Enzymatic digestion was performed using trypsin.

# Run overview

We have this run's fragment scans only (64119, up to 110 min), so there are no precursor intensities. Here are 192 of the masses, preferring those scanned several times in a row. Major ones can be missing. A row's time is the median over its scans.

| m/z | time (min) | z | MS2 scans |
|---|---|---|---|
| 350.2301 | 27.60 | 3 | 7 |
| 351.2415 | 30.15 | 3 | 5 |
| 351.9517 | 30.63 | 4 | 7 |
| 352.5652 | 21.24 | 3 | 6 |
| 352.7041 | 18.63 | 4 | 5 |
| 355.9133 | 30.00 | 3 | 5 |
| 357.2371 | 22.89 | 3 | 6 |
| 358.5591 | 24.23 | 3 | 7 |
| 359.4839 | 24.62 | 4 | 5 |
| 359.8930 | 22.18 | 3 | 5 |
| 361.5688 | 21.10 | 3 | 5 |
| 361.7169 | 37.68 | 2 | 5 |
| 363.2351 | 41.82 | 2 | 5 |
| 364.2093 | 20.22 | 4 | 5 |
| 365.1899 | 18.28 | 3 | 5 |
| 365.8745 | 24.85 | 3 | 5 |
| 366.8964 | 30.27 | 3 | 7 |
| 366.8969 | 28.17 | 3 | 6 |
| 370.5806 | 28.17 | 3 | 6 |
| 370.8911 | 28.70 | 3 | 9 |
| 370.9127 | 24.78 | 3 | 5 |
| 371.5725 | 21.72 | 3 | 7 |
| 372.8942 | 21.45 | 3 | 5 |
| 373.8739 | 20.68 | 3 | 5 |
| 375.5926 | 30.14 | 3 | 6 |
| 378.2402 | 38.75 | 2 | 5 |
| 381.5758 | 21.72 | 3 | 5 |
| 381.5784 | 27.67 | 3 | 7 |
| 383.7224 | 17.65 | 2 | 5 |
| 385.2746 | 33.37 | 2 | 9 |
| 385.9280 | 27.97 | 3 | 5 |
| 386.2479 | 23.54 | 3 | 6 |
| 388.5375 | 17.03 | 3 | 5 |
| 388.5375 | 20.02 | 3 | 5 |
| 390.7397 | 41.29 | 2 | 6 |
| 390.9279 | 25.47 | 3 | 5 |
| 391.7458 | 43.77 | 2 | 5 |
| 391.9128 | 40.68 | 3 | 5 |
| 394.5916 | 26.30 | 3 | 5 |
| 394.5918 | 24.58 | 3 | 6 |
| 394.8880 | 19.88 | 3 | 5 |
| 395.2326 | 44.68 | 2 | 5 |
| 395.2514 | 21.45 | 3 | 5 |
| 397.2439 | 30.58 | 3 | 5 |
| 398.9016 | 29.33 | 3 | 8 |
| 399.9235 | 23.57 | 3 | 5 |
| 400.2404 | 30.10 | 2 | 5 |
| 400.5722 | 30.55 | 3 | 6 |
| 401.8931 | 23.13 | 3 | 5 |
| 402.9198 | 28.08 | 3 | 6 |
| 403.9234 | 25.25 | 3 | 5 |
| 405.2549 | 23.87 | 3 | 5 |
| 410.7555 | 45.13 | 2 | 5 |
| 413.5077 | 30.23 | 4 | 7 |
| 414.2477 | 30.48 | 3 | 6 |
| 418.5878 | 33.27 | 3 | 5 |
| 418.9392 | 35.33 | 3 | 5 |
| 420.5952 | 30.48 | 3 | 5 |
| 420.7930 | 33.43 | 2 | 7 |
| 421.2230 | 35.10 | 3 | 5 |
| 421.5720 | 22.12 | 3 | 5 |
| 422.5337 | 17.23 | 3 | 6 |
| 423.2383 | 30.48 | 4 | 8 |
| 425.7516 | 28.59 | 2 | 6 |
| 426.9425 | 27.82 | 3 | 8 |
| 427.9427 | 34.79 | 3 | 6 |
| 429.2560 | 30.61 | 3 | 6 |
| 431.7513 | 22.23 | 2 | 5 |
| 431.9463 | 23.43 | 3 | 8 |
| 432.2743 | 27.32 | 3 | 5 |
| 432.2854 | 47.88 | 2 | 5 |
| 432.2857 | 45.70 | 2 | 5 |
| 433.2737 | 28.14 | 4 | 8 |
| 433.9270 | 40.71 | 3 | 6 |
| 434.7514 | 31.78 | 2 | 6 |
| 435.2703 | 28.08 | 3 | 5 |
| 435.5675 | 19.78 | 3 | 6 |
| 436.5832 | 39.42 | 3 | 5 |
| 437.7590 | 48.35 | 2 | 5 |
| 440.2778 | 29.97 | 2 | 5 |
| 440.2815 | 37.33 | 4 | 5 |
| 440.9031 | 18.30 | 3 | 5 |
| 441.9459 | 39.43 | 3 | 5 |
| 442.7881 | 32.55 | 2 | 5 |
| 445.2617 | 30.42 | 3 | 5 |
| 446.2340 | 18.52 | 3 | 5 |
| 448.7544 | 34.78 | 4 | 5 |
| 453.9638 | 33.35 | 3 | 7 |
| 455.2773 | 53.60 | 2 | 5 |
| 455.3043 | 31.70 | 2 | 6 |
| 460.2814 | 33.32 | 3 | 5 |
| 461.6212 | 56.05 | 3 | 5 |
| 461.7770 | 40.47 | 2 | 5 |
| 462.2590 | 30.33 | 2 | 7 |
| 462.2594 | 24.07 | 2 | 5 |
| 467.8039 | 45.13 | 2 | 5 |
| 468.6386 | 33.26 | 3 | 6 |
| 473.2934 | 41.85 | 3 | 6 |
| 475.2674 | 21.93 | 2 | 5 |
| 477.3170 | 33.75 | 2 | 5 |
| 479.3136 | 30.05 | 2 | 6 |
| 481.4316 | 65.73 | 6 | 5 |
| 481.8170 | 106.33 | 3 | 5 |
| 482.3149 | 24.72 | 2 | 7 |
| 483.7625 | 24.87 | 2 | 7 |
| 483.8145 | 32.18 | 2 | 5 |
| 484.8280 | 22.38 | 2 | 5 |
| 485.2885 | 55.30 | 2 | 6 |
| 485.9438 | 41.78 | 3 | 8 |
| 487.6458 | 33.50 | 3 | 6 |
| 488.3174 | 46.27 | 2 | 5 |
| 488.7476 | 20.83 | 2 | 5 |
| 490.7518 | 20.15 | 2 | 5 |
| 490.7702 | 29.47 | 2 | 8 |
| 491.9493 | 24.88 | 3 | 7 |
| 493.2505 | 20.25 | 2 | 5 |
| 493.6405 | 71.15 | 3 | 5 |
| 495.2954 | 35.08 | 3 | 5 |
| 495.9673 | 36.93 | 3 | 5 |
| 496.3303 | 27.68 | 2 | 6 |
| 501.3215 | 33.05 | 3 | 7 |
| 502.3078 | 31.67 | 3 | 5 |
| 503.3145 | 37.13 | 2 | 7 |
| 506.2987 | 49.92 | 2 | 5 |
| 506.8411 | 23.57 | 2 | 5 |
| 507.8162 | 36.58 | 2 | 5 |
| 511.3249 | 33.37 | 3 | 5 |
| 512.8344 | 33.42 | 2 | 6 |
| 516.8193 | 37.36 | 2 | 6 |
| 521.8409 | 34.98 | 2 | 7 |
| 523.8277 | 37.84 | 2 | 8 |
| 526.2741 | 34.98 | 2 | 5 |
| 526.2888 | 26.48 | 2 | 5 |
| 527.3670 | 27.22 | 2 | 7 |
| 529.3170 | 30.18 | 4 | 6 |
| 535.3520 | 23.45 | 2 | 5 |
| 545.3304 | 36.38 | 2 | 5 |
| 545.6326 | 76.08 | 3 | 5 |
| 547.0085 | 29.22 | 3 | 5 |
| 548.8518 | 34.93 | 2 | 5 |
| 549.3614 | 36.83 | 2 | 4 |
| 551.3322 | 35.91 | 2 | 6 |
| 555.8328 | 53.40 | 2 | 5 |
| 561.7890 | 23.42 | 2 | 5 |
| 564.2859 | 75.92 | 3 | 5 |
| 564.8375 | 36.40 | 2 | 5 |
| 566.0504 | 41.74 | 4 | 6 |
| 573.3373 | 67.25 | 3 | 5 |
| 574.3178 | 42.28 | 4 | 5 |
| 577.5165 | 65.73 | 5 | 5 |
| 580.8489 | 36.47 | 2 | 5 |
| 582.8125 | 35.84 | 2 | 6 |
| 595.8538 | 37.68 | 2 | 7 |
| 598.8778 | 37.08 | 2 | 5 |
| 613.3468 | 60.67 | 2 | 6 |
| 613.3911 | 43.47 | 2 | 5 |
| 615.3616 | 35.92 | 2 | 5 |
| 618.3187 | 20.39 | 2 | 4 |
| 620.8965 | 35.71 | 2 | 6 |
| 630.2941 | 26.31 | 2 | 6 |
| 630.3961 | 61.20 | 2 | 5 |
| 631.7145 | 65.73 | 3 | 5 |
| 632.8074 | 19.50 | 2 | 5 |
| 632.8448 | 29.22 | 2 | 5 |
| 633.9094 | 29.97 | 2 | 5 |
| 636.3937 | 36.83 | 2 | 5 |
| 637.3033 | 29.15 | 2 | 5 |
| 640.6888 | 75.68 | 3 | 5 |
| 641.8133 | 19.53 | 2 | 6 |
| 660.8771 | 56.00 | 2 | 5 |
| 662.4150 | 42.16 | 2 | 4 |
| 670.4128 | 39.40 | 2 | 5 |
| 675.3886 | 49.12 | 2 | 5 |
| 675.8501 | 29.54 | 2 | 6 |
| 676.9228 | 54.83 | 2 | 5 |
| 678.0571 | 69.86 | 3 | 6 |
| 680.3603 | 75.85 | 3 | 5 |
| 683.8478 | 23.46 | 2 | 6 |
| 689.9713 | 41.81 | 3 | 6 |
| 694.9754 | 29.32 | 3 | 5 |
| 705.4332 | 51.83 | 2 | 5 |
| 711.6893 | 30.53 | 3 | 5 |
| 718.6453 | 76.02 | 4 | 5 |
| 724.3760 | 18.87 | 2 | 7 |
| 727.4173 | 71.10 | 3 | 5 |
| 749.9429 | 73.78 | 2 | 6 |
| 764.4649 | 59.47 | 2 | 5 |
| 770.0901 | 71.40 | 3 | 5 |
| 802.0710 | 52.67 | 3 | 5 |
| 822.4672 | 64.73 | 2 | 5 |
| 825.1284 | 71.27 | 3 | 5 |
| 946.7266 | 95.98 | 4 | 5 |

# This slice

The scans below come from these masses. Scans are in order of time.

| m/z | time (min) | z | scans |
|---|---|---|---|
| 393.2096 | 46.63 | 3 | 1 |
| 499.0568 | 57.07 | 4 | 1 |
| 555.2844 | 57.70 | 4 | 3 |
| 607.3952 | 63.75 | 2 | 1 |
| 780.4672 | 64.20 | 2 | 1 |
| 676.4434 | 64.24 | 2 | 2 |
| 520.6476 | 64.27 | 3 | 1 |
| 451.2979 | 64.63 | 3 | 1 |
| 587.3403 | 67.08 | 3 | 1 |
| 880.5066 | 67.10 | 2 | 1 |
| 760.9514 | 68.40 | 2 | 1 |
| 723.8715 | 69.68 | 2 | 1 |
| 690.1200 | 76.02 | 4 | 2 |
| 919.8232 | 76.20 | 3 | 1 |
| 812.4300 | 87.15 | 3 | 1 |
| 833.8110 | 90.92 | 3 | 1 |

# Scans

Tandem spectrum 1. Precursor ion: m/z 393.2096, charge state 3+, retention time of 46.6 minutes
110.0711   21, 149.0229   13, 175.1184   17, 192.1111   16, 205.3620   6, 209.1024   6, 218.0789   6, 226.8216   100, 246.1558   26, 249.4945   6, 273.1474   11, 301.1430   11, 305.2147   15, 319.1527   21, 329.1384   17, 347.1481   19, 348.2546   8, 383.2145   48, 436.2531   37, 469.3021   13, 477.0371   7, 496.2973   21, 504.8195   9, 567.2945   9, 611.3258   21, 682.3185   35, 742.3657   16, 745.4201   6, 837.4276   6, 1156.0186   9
Peak identities:
y1 +R	175.1184
y2 +A	246.1558
y3 +H	383.2145
y3(2+)	192.1111
y4 +L	496.2973
y5 +D	611.3258
y6 +M	742.3657
b1 +(tmtpro)-M	436.2531
b2 +M	567.2945
b3 +D	682.3185
int(HA)	209.1024
Imm-H	110.0711
intact tag	305.2147
Best hit: (tmtpro)-MMDLHAR, almost certain

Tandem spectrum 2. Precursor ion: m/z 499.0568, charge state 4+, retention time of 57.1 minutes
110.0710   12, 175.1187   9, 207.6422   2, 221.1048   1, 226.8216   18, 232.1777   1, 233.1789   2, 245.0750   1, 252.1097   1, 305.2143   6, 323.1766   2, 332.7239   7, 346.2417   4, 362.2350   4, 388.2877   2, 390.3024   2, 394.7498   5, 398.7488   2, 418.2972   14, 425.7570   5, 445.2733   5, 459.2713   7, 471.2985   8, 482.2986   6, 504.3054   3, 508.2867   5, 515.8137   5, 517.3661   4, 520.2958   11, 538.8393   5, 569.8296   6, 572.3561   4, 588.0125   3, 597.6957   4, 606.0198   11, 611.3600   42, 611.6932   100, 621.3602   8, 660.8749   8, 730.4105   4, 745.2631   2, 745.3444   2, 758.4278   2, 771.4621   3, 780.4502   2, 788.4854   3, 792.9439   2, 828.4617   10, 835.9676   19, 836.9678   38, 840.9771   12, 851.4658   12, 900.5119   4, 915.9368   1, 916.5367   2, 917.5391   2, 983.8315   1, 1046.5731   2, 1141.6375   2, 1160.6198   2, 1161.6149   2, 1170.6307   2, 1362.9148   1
Peak identities:
y1 +R	175.1187
y3(2+) +GK(tmtpro)	332.7239
y5(2+) +GE	425.7570
y6(2+) +L	482.2986
y7(2+) +L	538.8393
y9(2+) +DE	660.8749
b1 +(tmtpro)-I	418.2972
b2 +V	517.3661
b4(2+) +RD	394.7498
b5 +E	917.5391
b5(2+)	459.2713
b6(2+) +L	515.8137
b7(2+) +L	572.3561
y10-NH3(2+)	730.4105
b4-NH3	771.4621
b5-NH3	900.5119
a1	390.3024
intact tag	305.2143
Best hit: (tmtpro)-IVRDELLGEGK(tmtpro)R, almost certain

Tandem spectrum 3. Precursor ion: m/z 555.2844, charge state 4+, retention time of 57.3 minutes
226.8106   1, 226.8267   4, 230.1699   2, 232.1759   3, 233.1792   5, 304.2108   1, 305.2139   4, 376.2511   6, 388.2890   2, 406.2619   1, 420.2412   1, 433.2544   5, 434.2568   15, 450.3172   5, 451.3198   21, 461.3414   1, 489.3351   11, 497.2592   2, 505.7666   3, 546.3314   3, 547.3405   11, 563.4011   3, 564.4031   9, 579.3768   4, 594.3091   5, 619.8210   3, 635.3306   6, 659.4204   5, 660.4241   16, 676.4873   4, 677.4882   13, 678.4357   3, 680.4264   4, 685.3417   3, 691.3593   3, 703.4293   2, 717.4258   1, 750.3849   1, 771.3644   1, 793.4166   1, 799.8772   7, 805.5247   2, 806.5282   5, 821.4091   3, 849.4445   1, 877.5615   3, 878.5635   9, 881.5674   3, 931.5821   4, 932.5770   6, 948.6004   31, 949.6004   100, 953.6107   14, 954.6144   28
Peak identities:
y5	497.2592
y6 +P	594.3091
y7 +P	691.3593
y9(2+) +RY	505.7666
y11(2+) +ID	619.8210
y12(2+) +M	685.3417
y14(2+) +GD	771.3644
y15(2+) +G	799.8772
b1 +(tmtpro)-A	376.2511
b2 +L	489.3351
b6	849.4445
a2	461.3414
intact tag	305.2139
Best hit: (tmtpro)-ALMGGDMIDRYPPGGHAR, highly likely
Probable second peptide in the scan: (tmtpro)-DNTWYTGAK(tmtpro) (3+), giving y1 451.3198, y3 579.3768, b3 635.3306, y4 680.4264, b4 821.4091

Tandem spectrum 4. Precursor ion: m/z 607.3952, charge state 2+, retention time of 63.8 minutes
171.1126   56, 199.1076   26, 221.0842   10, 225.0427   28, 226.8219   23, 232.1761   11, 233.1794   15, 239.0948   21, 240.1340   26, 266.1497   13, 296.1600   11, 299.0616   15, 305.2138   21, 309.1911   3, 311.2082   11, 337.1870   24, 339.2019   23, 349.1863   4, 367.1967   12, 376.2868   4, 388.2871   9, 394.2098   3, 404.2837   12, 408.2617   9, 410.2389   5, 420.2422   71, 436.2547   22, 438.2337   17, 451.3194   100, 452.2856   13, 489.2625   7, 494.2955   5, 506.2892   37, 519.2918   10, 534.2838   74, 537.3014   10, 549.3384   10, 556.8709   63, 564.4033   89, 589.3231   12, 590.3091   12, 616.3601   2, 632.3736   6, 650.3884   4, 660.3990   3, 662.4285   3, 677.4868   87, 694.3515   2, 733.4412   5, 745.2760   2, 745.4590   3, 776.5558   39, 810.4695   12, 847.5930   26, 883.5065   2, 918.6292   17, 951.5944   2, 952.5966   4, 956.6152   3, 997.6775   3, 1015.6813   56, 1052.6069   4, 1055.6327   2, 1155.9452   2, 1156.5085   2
Peak identities:
y1 +K(tmtpro)	451.3194
y2 +L	564.4033
y3 +L	677.4868
y4 +V	776.5558
y5 +A	847.5930
y6 +A	918.6292
y7 +P	1015.6813
y8(2+) +P	556.8709
b2 +TP	199.1076
b3 +P	296.1600
b4 +A	367.1967
b5 +A	438.2337
b6 +V	537.3014
b7 +L	650.3884
b4-H2O	349.1863
b6-H2O	519.2918
b7-H2O	632.3736
b8-H2O	745.4590
a2	171.1126
a4	339.2019
a5	410.2389
int(PAA)	240.1340
int(PPA)	266.1497
int(PPAA)	337.1870
int(PPAAV)	436.2547
int(PAAVL)	452.2856
int(PPAAVL)	549.3384
intact tag	305.2138
Best hit: TPPAAVLLK(tmtpro), almost certain

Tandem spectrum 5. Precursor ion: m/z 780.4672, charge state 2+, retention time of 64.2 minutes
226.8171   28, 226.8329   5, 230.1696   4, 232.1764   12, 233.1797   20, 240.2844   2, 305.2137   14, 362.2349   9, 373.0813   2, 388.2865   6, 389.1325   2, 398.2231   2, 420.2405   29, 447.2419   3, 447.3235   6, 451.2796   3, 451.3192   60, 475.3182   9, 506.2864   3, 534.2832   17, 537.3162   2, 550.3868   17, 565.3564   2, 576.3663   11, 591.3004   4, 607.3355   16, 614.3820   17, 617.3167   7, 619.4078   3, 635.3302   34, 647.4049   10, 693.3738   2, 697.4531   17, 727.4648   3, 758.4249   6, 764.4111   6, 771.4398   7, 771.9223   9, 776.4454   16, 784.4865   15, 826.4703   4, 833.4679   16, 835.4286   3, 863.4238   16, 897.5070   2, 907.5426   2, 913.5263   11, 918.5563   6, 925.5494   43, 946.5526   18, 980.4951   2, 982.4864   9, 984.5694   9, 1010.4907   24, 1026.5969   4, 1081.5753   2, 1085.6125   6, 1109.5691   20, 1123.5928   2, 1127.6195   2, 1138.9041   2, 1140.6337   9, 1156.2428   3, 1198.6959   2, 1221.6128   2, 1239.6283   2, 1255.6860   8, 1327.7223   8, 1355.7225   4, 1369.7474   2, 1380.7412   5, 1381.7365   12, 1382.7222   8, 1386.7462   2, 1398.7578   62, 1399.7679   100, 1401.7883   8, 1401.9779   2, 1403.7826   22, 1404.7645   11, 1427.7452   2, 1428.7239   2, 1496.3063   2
Peak identities:
y1 +K(tmtpro)	451.3192
y2 +Y	614.3820
y3 +L	727.4648
y4 +G	784.4865
y5 +E	913.5263
y6 +A	984.5694
y7 +T	1085.6125
y8 +L	1198.6959
b1 +(tmtpro)-G	362.2349
b2 +L	475.3182
b3 +T	576.3663
b4 +A	647.4049
b5 +E	776.4454
b6 +G	833.4679
b7 +L	946.5526
a2	447.3235
a4	619.4078
a7	918.5563
intact tag	305.2137
Best hit: (tmtpro)-GLTAEGLYK(tmtpro), almost certain
Probable second peptide in the scan: (tmtpro)-DNTPMFVK(tmtpro) (2+), giving b2 534.2832, y2 550.3868, b3 635.3302, y3 697.4531, b5 863.4238, y5 925.5494, b6 1010.4907, y6 1026.5969, y7 1140.6337

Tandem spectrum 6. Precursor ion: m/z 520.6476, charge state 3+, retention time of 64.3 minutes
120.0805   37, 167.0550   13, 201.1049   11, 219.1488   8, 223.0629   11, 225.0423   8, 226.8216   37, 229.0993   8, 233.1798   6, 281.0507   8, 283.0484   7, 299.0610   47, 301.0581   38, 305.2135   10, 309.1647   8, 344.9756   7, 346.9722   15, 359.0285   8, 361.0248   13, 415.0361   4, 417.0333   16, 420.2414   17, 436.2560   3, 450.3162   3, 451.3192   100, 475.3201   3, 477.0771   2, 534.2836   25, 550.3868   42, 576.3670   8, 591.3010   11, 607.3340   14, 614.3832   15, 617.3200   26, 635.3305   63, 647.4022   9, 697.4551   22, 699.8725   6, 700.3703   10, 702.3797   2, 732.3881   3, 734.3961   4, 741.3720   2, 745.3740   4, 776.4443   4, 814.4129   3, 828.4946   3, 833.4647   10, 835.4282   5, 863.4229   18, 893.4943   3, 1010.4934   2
The same neutral mass as scan 5, at another charge and at about the same time. Recurring here: that scan's b2, b3, b4, b5, b6, y1 and y2.
Peak identities:
y1 +K(tmtpro)	451.3192
y2 +Y	614.3832
b2 +(tmtpro)-GL	475.3201
b3 +T	576.3670
b4 +A	647.4022
b5 +E	776.4443
b6 +G	833.4647
intact tag	305.2135
Best hit: (tmtpro)-GLTAEGLYK(tmtpro), almost certain
Probable second peptide in the scan: (tmtpro)-DNTPMFVK(tmtpro) (3+), giving b2 534.2836, y2 550.3868, b3 635.3305, y3 697.4551, b4 732.3881, y4 828.4946, b5 863.4229, b6 1010.4934

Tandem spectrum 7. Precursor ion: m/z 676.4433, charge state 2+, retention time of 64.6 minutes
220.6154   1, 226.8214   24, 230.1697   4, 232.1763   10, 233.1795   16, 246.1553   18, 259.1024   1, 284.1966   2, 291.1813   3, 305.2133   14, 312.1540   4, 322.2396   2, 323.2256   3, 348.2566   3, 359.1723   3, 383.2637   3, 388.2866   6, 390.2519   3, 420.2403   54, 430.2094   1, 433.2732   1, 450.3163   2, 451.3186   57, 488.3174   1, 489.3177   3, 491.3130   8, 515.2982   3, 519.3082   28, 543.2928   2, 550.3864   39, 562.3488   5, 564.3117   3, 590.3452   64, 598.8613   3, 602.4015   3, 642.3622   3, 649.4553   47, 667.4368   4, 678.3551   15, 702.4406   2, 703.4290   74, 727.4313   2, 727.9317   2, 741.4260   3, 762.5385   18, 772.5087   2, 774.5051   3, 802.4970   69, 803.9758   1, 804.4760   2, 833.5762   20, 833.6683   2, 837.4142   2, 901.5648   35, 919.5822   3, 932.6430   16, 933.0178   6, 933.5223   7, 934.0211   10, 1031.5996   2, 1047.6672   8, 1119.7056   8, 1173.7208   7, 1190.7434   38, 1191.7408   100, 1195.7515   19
Peak identities:
y1 +K(tmtpro)	451.3186
y2 +V	550.3864
y3 +V	649.4553
y4 +I	762.5385
y5 +A	833.5762
y6 +V	932.6430
b1 +(tmtpro)-D	420.2403
b2 +V	519.3082
b3 +A	590.3452
b4 +I	703.4290
b5 +V	802.4970
b6 +V	901.5648
a2	491.3130
a3	562.3488
a5	774.5051
p-H2O(2+)	667.4368
int(VAI)	284.1966
int(VAIV)	383.2637
intact tag	305.2133
Best hit: (tmtpro)-DVAIVVK(tmtpro), almost certain

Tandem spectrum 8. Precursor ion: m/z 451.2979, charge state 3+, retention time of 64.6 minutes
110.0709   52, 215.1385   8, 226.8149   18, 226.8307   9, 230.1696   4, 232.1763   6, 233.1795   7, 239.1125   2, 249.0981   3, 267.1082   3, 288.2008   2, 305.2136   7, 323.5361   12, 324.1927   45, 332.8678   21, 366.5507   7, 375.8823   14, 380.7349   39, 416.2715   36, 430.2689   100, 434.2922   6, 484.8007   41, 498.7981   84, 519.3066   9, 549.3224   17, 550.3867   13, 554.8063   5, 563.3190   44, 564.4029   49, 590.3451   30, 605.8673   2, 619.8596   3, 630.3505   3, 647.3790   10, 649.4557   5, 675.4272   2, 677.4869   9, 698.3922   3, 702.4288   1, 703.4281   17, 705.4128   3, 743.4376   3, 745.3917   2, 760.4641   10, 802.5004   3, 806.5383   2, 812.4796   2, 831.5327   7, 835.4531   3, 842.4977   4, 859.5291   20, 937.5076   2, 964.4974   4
The same neutral mass as scan 7, at another charge and at about the same time. Shared peaks include that scan's b2, b3, b4, b5, y2 and y3.
Peak identities:
y2 +VK(tmtpro)	550.3867
y3 +V	649.4557
b2 +(tmtpro)-DV	519.3066
b3 +A	590.3451
b4 +I	703.4281
b5 +V	802.5004
y1-NH3	434.2922
intact tag	305.2136
Best hit: (tmtpro)-DVAIVVK(tmtpro), highly likely

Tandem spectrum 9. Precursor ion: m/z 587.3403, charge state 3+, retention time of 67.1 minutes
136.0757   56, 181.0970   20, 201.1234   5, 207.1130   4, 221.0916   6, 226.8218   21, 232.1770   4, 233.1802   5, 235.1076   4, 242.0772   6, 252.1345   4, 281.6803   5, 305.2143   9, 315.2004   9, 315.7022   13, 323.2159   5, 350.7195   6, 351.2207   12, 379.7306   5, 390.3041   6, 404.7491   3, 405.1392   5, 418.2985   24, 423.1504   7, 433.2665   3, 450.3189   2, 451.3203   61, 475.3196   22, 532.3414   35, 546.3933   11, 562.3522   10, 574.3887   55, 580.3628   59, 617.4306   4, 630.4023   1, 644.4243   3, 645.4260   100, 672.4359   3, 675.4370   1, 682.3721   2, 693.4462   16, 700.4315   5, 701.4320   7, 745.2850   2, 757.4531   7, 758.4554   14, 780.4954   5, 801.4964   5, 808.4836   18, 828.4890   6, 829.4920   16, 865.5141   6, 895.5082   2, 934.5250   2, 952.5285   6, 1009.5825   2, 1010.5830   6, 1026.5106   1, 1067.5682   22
Peak identities:
y1 +K(tmtpro)	451.3203
y2 +E	580.3628
y3 +L	693.4462
y5 +SD	895.5082
b1 +(tmtpro)-L	418.2985
b2 +G	475.3196
b3 +V	574.3887
b4 +A	645.4260
b5 +Y	808.4836
b6 +G	865.5141
b8 +SD	1067.5682
y2-H2O	562.3522
y2-H2O(2+)	281.6803
y3-H2O	675.4370
b7-H2O	934.5250
a1	390.3041
a3	546.3933
a4	617.4306
a5	780.4954
int(AY-CO)	207.1130
int(YG)	221.0916
int(AY)	235.1076
int(YGSD)	423.1504
Imm-Y	136.0757
intact tag	305.2143
Best hit: (tmtpro)-LGVAYGSDLEK(tmtpro), almost certain

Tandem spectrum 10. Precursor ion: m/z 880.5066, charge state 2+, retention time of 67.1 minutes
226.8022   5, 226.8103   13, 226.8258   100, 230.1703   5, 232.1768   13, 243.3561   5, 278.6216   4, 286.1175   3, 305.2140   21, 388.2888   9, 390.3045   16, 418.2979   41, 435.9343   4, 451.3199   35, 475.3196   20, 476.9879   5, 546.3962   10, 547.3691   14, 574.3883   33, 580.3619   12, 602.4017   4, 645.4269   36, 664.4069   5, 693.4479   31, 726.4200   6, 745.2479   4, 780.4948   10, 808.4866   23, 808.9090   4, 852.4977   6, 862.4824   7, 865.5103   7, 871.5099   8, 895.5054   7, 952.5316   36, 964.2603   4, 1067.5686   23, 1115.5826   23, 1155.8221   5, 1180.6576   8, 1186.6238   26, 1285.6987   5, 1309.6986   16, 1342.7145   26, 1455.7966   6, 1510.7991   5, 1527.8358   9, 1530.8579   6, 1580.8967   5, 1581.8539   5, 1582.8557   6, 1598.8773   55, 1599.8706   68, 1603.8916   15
The same neutral mass as scan 9, at another charge and at about the same time. Shared peaks include that scan's b4, b5, b6, b8, y1, y2, y3 and y5.
Peak identities:
y1 +K(tmtpro)	451.3199
y2 +E	580.3619
y3 +L	693.4479
y5 +SD	895.5054
y7 +YG	1115.5826
y8 +A	1186.6238
y9 +V	1285.6987
y10 +G	1342.7145
b1 +(tmtpro)-L	418.2979
b2 +G	475.3196
b3 +V	574.3883
b4 +A	645.4269
b5 +Y	808.4866
b6 +G	865.5103
b7 +S	952.5316
b8 +D	1067.5686
b9 +L	1180.6576
b10 +E	1309.6986
a1	390.3045
a3	546.3962
a5	780.4948
p-H2O(2+)	871.5099
intact tag	305.2140
Best hit: (tmtpro)-LGVAYGSDLEK(tmtpro), almost certain

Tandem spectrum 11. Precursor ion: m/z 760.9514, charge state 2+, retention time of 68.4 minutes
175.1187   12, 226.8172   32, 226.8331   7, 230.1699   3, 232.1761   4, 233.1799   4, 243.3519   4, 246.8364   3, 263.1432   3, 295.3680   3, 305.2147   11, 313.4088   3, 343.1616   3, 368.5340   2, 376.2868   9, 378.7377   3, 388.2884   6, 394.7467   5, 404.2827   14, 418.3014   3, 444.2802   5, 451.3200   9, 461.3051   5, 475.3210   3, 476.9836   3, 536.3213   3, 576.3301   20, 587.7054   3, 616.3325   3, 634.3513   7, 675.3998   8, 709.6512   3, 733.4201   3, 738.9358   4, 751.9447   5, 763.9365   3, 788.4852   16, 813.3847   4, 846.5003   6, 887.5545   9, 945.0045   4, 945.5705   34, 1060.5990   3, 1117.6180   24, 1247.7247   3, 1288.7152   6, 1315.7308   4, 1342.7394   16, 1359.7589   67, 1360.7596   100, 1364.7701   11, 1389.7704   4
Peak identities:
y1 +R	175.1187
y6	634.3513
y7 +V	733.4201
y8 +L	846.5003
y9 +V	945.5705
y10 +D	1060.5990
y11 +G	1117.6180
b1 +(tmtpro)-V	404.2827
b2 +G	461.3051
b3 +D	576.3301
b4 +V	675.3998
b5 +L	788.4852
b6 +V	887.5545
b10	1247.7247
a1	376.2868
p-H2O(2+)	751.9447
intact tag	305.2147
Best hit: (tmtpro)-VGDVLVTTASVR, almost certain

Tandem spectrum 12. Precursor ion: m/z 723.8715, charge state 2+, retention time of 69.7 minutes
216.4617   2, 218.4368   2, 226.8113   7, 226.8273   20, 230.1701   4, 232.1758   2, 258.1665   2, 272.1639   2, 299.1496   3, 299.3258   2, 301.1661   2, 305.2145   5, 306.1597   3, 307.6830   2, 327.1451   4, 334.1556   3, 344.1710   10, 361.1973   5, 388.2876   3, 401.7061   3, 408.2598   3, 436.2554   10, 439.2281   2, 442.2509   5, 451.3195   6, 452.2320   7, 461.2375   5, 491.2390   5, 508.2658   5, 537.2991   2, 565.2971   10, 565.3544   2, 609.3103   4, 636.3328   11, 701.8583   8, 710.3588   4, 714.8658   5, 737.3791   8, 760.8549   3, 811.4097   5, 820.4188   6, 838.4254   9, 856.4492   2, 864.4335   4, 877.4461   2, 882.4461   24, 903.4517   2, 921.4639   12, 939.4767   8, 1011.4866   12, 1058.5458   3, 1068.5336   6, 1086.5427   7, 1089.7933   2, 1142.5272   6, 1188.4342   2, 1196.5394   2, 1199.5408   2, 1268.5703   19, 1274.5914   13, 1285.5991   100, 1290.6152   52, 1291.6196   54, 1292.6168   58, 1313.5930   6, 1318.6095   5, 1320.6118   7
Peak identities:
y2 +WR	361.1973
y3 +F	508.2658
y4 +T	609.3103
y5 +T	710.3588
y6 +T	811.4097
y7 +A	882.4461
y8 +E	1011.4866
b1 +(tmtpro)-M	436.2554
b2 +E	565.2971
b3 +A	636.3328
b4 +T	737.3791
b5 +T	838.4254
b6 +T	939.4767
b7 +F	1086.5427
y2-NH3	344.1710
y3-NH3	491.2390
y7-H2O	864.4335
b5-H2O	820.4188
b6-H2O	921.4639
b7-H2O	1068.5336
a1	408.2598
a2	537.2991
a7	1058.5458
p-H2O(2+)	714.8658
intact tag	305.2145
Best hit: (tmtpro)-MEATTTFWR, almost certain

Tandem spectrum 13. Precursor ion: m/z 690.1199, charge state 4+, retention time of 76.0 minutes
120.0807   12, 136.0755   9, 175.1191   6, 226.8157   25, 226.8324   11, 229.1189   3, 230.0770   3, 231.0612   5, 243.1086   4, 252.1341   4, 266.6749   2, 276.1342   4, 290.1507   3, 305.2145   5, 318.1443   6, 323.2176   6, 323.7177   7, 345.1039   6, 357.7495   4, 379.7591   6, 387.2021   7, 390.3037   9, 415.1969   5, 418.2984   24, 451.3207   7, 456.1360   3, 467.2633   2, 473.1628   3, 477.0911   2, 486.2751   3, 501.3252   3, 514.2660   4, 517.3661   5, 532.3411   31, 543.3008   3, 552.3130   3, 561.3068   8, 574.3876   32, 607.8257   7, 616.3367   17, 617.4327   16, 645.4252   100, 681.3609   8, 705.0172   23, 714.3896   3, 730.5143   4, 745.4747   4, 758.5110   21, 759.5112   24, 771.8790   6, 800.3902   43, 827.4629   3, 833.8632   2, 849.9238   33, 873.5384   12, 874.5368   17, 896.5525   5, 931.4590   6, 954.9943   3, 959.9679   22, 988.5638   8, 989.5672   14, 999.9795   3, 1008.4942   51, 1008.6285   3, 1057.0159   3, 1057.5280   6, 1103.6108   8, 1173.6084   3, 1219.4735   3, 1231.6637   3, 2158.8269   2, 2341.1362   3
Peak identities:
y1 +R	175.1191
y4 +AVR	501.3252
y10(2+)	561.3068
y13(2+) +YEE	771.8790
y14(2+) +G	800.3902
y15(2+) +V	849.9238
y16(2+) +Y	931.4590
y17(2+) +G	959.9679
y18(2+) +P	1008.4942
y19(2+) +P	1057.0159
y19(3+)	705.0172
b1 +(tmtpro)-L	418.2984
b2 +V	517.3661
b3 +G	574.3876
b4 +A	645.4252
b7 +PPG	896.5525
y6-NH3	714.3896
y18-NH3(2+)	999.9795
a1	390.3037
a4	617.4327
int(PPG)	252.1341
int(PGY)	318.1443
int(PPGY)	415.1969
int(PPGYV)	514.2660
Imm-Y	136.0755
intact tag	305.2145
Best hit: (tmtpro)-LVGAPPGYVGYEEGGYLTEAVRR, almost certain

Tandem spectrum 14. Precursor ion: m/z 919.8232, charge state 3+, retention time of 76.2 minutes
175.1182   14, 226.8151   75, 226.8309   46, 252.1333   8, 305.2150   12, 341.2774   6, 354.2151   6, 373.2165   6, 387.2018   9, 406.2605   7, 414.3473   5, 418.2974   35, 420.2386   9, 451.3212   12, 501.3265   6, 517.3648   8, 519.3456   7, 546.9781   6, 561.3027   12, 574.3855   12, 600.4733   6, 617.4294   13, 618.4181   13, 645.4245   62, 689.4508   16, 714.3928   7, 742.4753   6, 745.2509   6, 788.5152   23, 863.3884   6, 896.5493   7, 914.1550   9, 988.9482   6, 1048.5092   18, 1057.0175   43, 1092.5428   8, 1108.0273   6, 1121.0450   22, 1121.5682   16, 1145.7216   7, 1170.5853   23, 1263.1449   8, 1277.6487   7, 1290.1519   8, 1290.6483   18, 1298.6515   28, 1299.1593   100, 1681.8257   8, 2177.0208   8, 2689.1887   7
Same neutral mass as scan 13, at another charge and at about the same time. Shared peaks include scan 13's b2, b3, b4, b7, y1, y4, y10(2+) and y19(2+).
Peak identities:
y1 +R	175.1182
y4 +AVR	501.3265
y10(2+)	561.3027
y19(2+)	1057.0175
y20(2+) +A	1092.5428
y21(2+) +G	1121.0450
y22(2+) +V	1170.5853
b1 +(tmtpro)-L	418.2974
b2 +V	517.3648
b3 +G	574.3855
b4 +A	645.4245
b5 +P	742.4753
b7 +PG	896.5493
y6-NH3	714.3928
y15-NH3	1681.8257
y19-NH3(2+)	1048.5092
a4	617.4294
int(PPG)	252.1333
intact tag	305.2150
Best hit: (tmtpro)-LVGAPPGYVGYEEGGYLTEAVRR, highly likely

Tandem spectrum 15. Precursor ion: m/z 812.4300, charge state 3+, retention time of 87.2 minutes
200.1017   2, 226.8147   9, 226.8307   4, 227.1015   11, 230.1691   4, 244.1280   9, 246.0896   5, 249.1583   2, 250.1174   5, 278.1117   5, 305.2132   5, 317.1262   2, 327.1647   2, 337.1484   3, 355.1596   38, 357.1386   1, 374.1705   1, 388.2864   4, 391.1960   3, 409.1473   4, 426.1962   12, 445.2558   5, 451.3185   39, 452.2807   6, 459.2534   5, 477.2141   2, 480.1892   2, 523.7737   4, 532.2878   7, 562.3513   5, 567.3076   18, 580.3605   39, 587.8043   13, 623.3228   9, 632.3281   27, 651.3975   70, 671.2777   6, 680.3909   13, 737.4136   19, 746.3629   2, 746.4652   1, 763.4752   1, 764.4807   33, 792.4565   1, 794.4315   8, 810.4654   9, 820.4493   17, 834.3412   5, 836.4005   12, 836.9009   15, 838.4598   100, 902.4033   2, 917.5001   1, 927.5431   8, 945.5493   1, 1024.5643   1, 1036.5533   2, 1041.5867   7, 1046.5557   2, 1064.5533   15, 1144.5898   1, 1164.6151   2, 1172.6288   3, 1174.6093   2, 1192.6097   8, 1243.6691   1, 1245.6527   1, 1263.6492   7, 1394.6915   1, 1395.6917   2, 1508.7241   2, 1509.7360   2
Peak identities:
y1 +K(tmtpro)	451.3185
y2 +E	580.3605
y3 +A	651.3975
y4 +L	764.4807
y5 +Y	927.5431
y6 +N	1041.5867
y7 +M	1172.6288
y8 +A	1243.6691
b1 +(tmtpro)-F	452.2807
b2 +D	567.3076
b3 +L	680.3909
b4 +G	737.4136
b5 +T	838.4598
b7 +PE	1064.5533
b8 +Q	1192.6097
b9 +A	1263.6492
b10 +M	1394.6915
b11 +N	1508.7241
y2-H2O	562.3513
y4-H2O	746.4652
y6-NH3	1024.5643
b5-H2O	820.4493
b6-H2O	917.5001
b8-H2O	1174.6093
a5	810.4654
a7	1036.5533
a8	1164.6151
int(QA)	200.1017
int(PE)	227.1015
int(MN)	246.0896
int(NY-CO)	250.1174
int(NY)	278.1117
int(AMN)	317.1262
int(PEQ-H2O)	337.1484
int(PEQ)	355.1596
int(NYL)	391.1960
int(PEQA)	426.1962
int(AMNY)	480.1892
int(PEQAMN)	671.2777
intact tag	305.2132
b10 13C	1395.6917
b11 13C	1509.7360
Best hit: (tmtpro)-FDLGTPEQAMNYLAEK(tmtpro), almost certain

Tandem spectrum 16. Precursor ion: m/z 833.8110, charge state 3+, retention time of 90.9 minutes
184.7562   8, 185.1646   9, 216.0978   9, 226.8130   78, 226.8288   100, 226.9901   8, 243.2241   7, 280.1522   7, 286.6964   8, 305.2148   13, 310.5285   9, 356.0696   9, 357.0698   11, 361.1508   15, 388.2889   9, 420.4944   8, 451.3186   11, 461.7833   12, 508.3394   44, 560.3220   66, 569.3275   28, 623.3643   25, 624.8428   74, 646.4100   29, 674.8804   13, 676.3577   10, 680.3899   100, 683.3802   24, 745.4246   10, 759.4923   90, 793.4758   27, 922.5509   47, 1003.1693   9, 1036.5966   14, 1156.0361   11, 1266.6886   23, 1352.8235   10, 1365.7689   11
Peak identities:
y1 +K(tmtpro)	451.3186
y2 +G	508.3394
y3 +D	623.3643
y4 +G	680.3899
y5 +L	793.4758
b3 +(tmtpro)-IEV	646.4100
b4 +L	759.4923
b5 +Y	922.5509
b6 +N	1036.5966
b8 +TE	1266.6886
b9 +V	1365.7689
int(NT)	216.0978
intact tag	305.2148
Best hit: (tmtpro)-IEVLYNTEVIEVLGDGK(tmtpro), almost certain

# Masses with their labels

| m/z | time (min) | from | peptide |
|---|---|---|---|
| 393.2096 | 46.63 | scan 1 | (tmtpro)-MMDLHAR |
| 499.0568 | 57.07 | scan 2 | (tmtpro)-IVRDELLGEGK(tmtpro)R |
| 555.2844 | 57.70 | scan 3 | (tmtpro)-ALMGGDMIDRYPPGGHAR |
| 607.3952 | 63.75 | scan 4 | TPPAAVLLK(tmtpro) |
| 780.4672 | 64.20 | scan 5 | (tmtpro)-GLTAEGLYK(tmtpro) |
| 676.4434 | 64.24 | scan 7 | (tmtpro)-DVAIVVK(tmtpro) |
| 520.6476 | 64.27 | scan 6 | (tmtpro)-GLTAEGLYK(tmtpro) |
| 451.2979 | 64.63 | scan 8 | (tmtpro)-DVAIVVK(tmtpro) |
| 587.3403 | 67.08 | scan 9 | (tmtpro)-LGVAYGSDLEK(tmtpro) |
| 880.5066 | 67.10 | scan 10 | (tmtpro)-LGVAYGSDLEK(tmtpro) |
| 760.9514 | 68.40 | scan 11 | (tmtpro)-VGDVLVTTASVR |
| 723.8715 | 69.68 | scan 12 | (tmtpro)-MEATTTFWR |
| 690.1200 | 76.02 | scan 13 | (tmtpro)-LVGAPPGYVGYEEGGYLTEAVRR |
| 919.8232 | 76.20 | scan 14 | (tmtpro)-LVGAPPGYVGYEEGGYLTEAVRR |
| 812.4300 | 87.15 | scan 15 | (tmtpro)-FDLGTPEQAMNYLAEK(tmtpro) |
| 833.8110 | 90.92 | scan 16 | (tmtpro)-IEVLYNTEVIEVLGDGK(tmtpro) |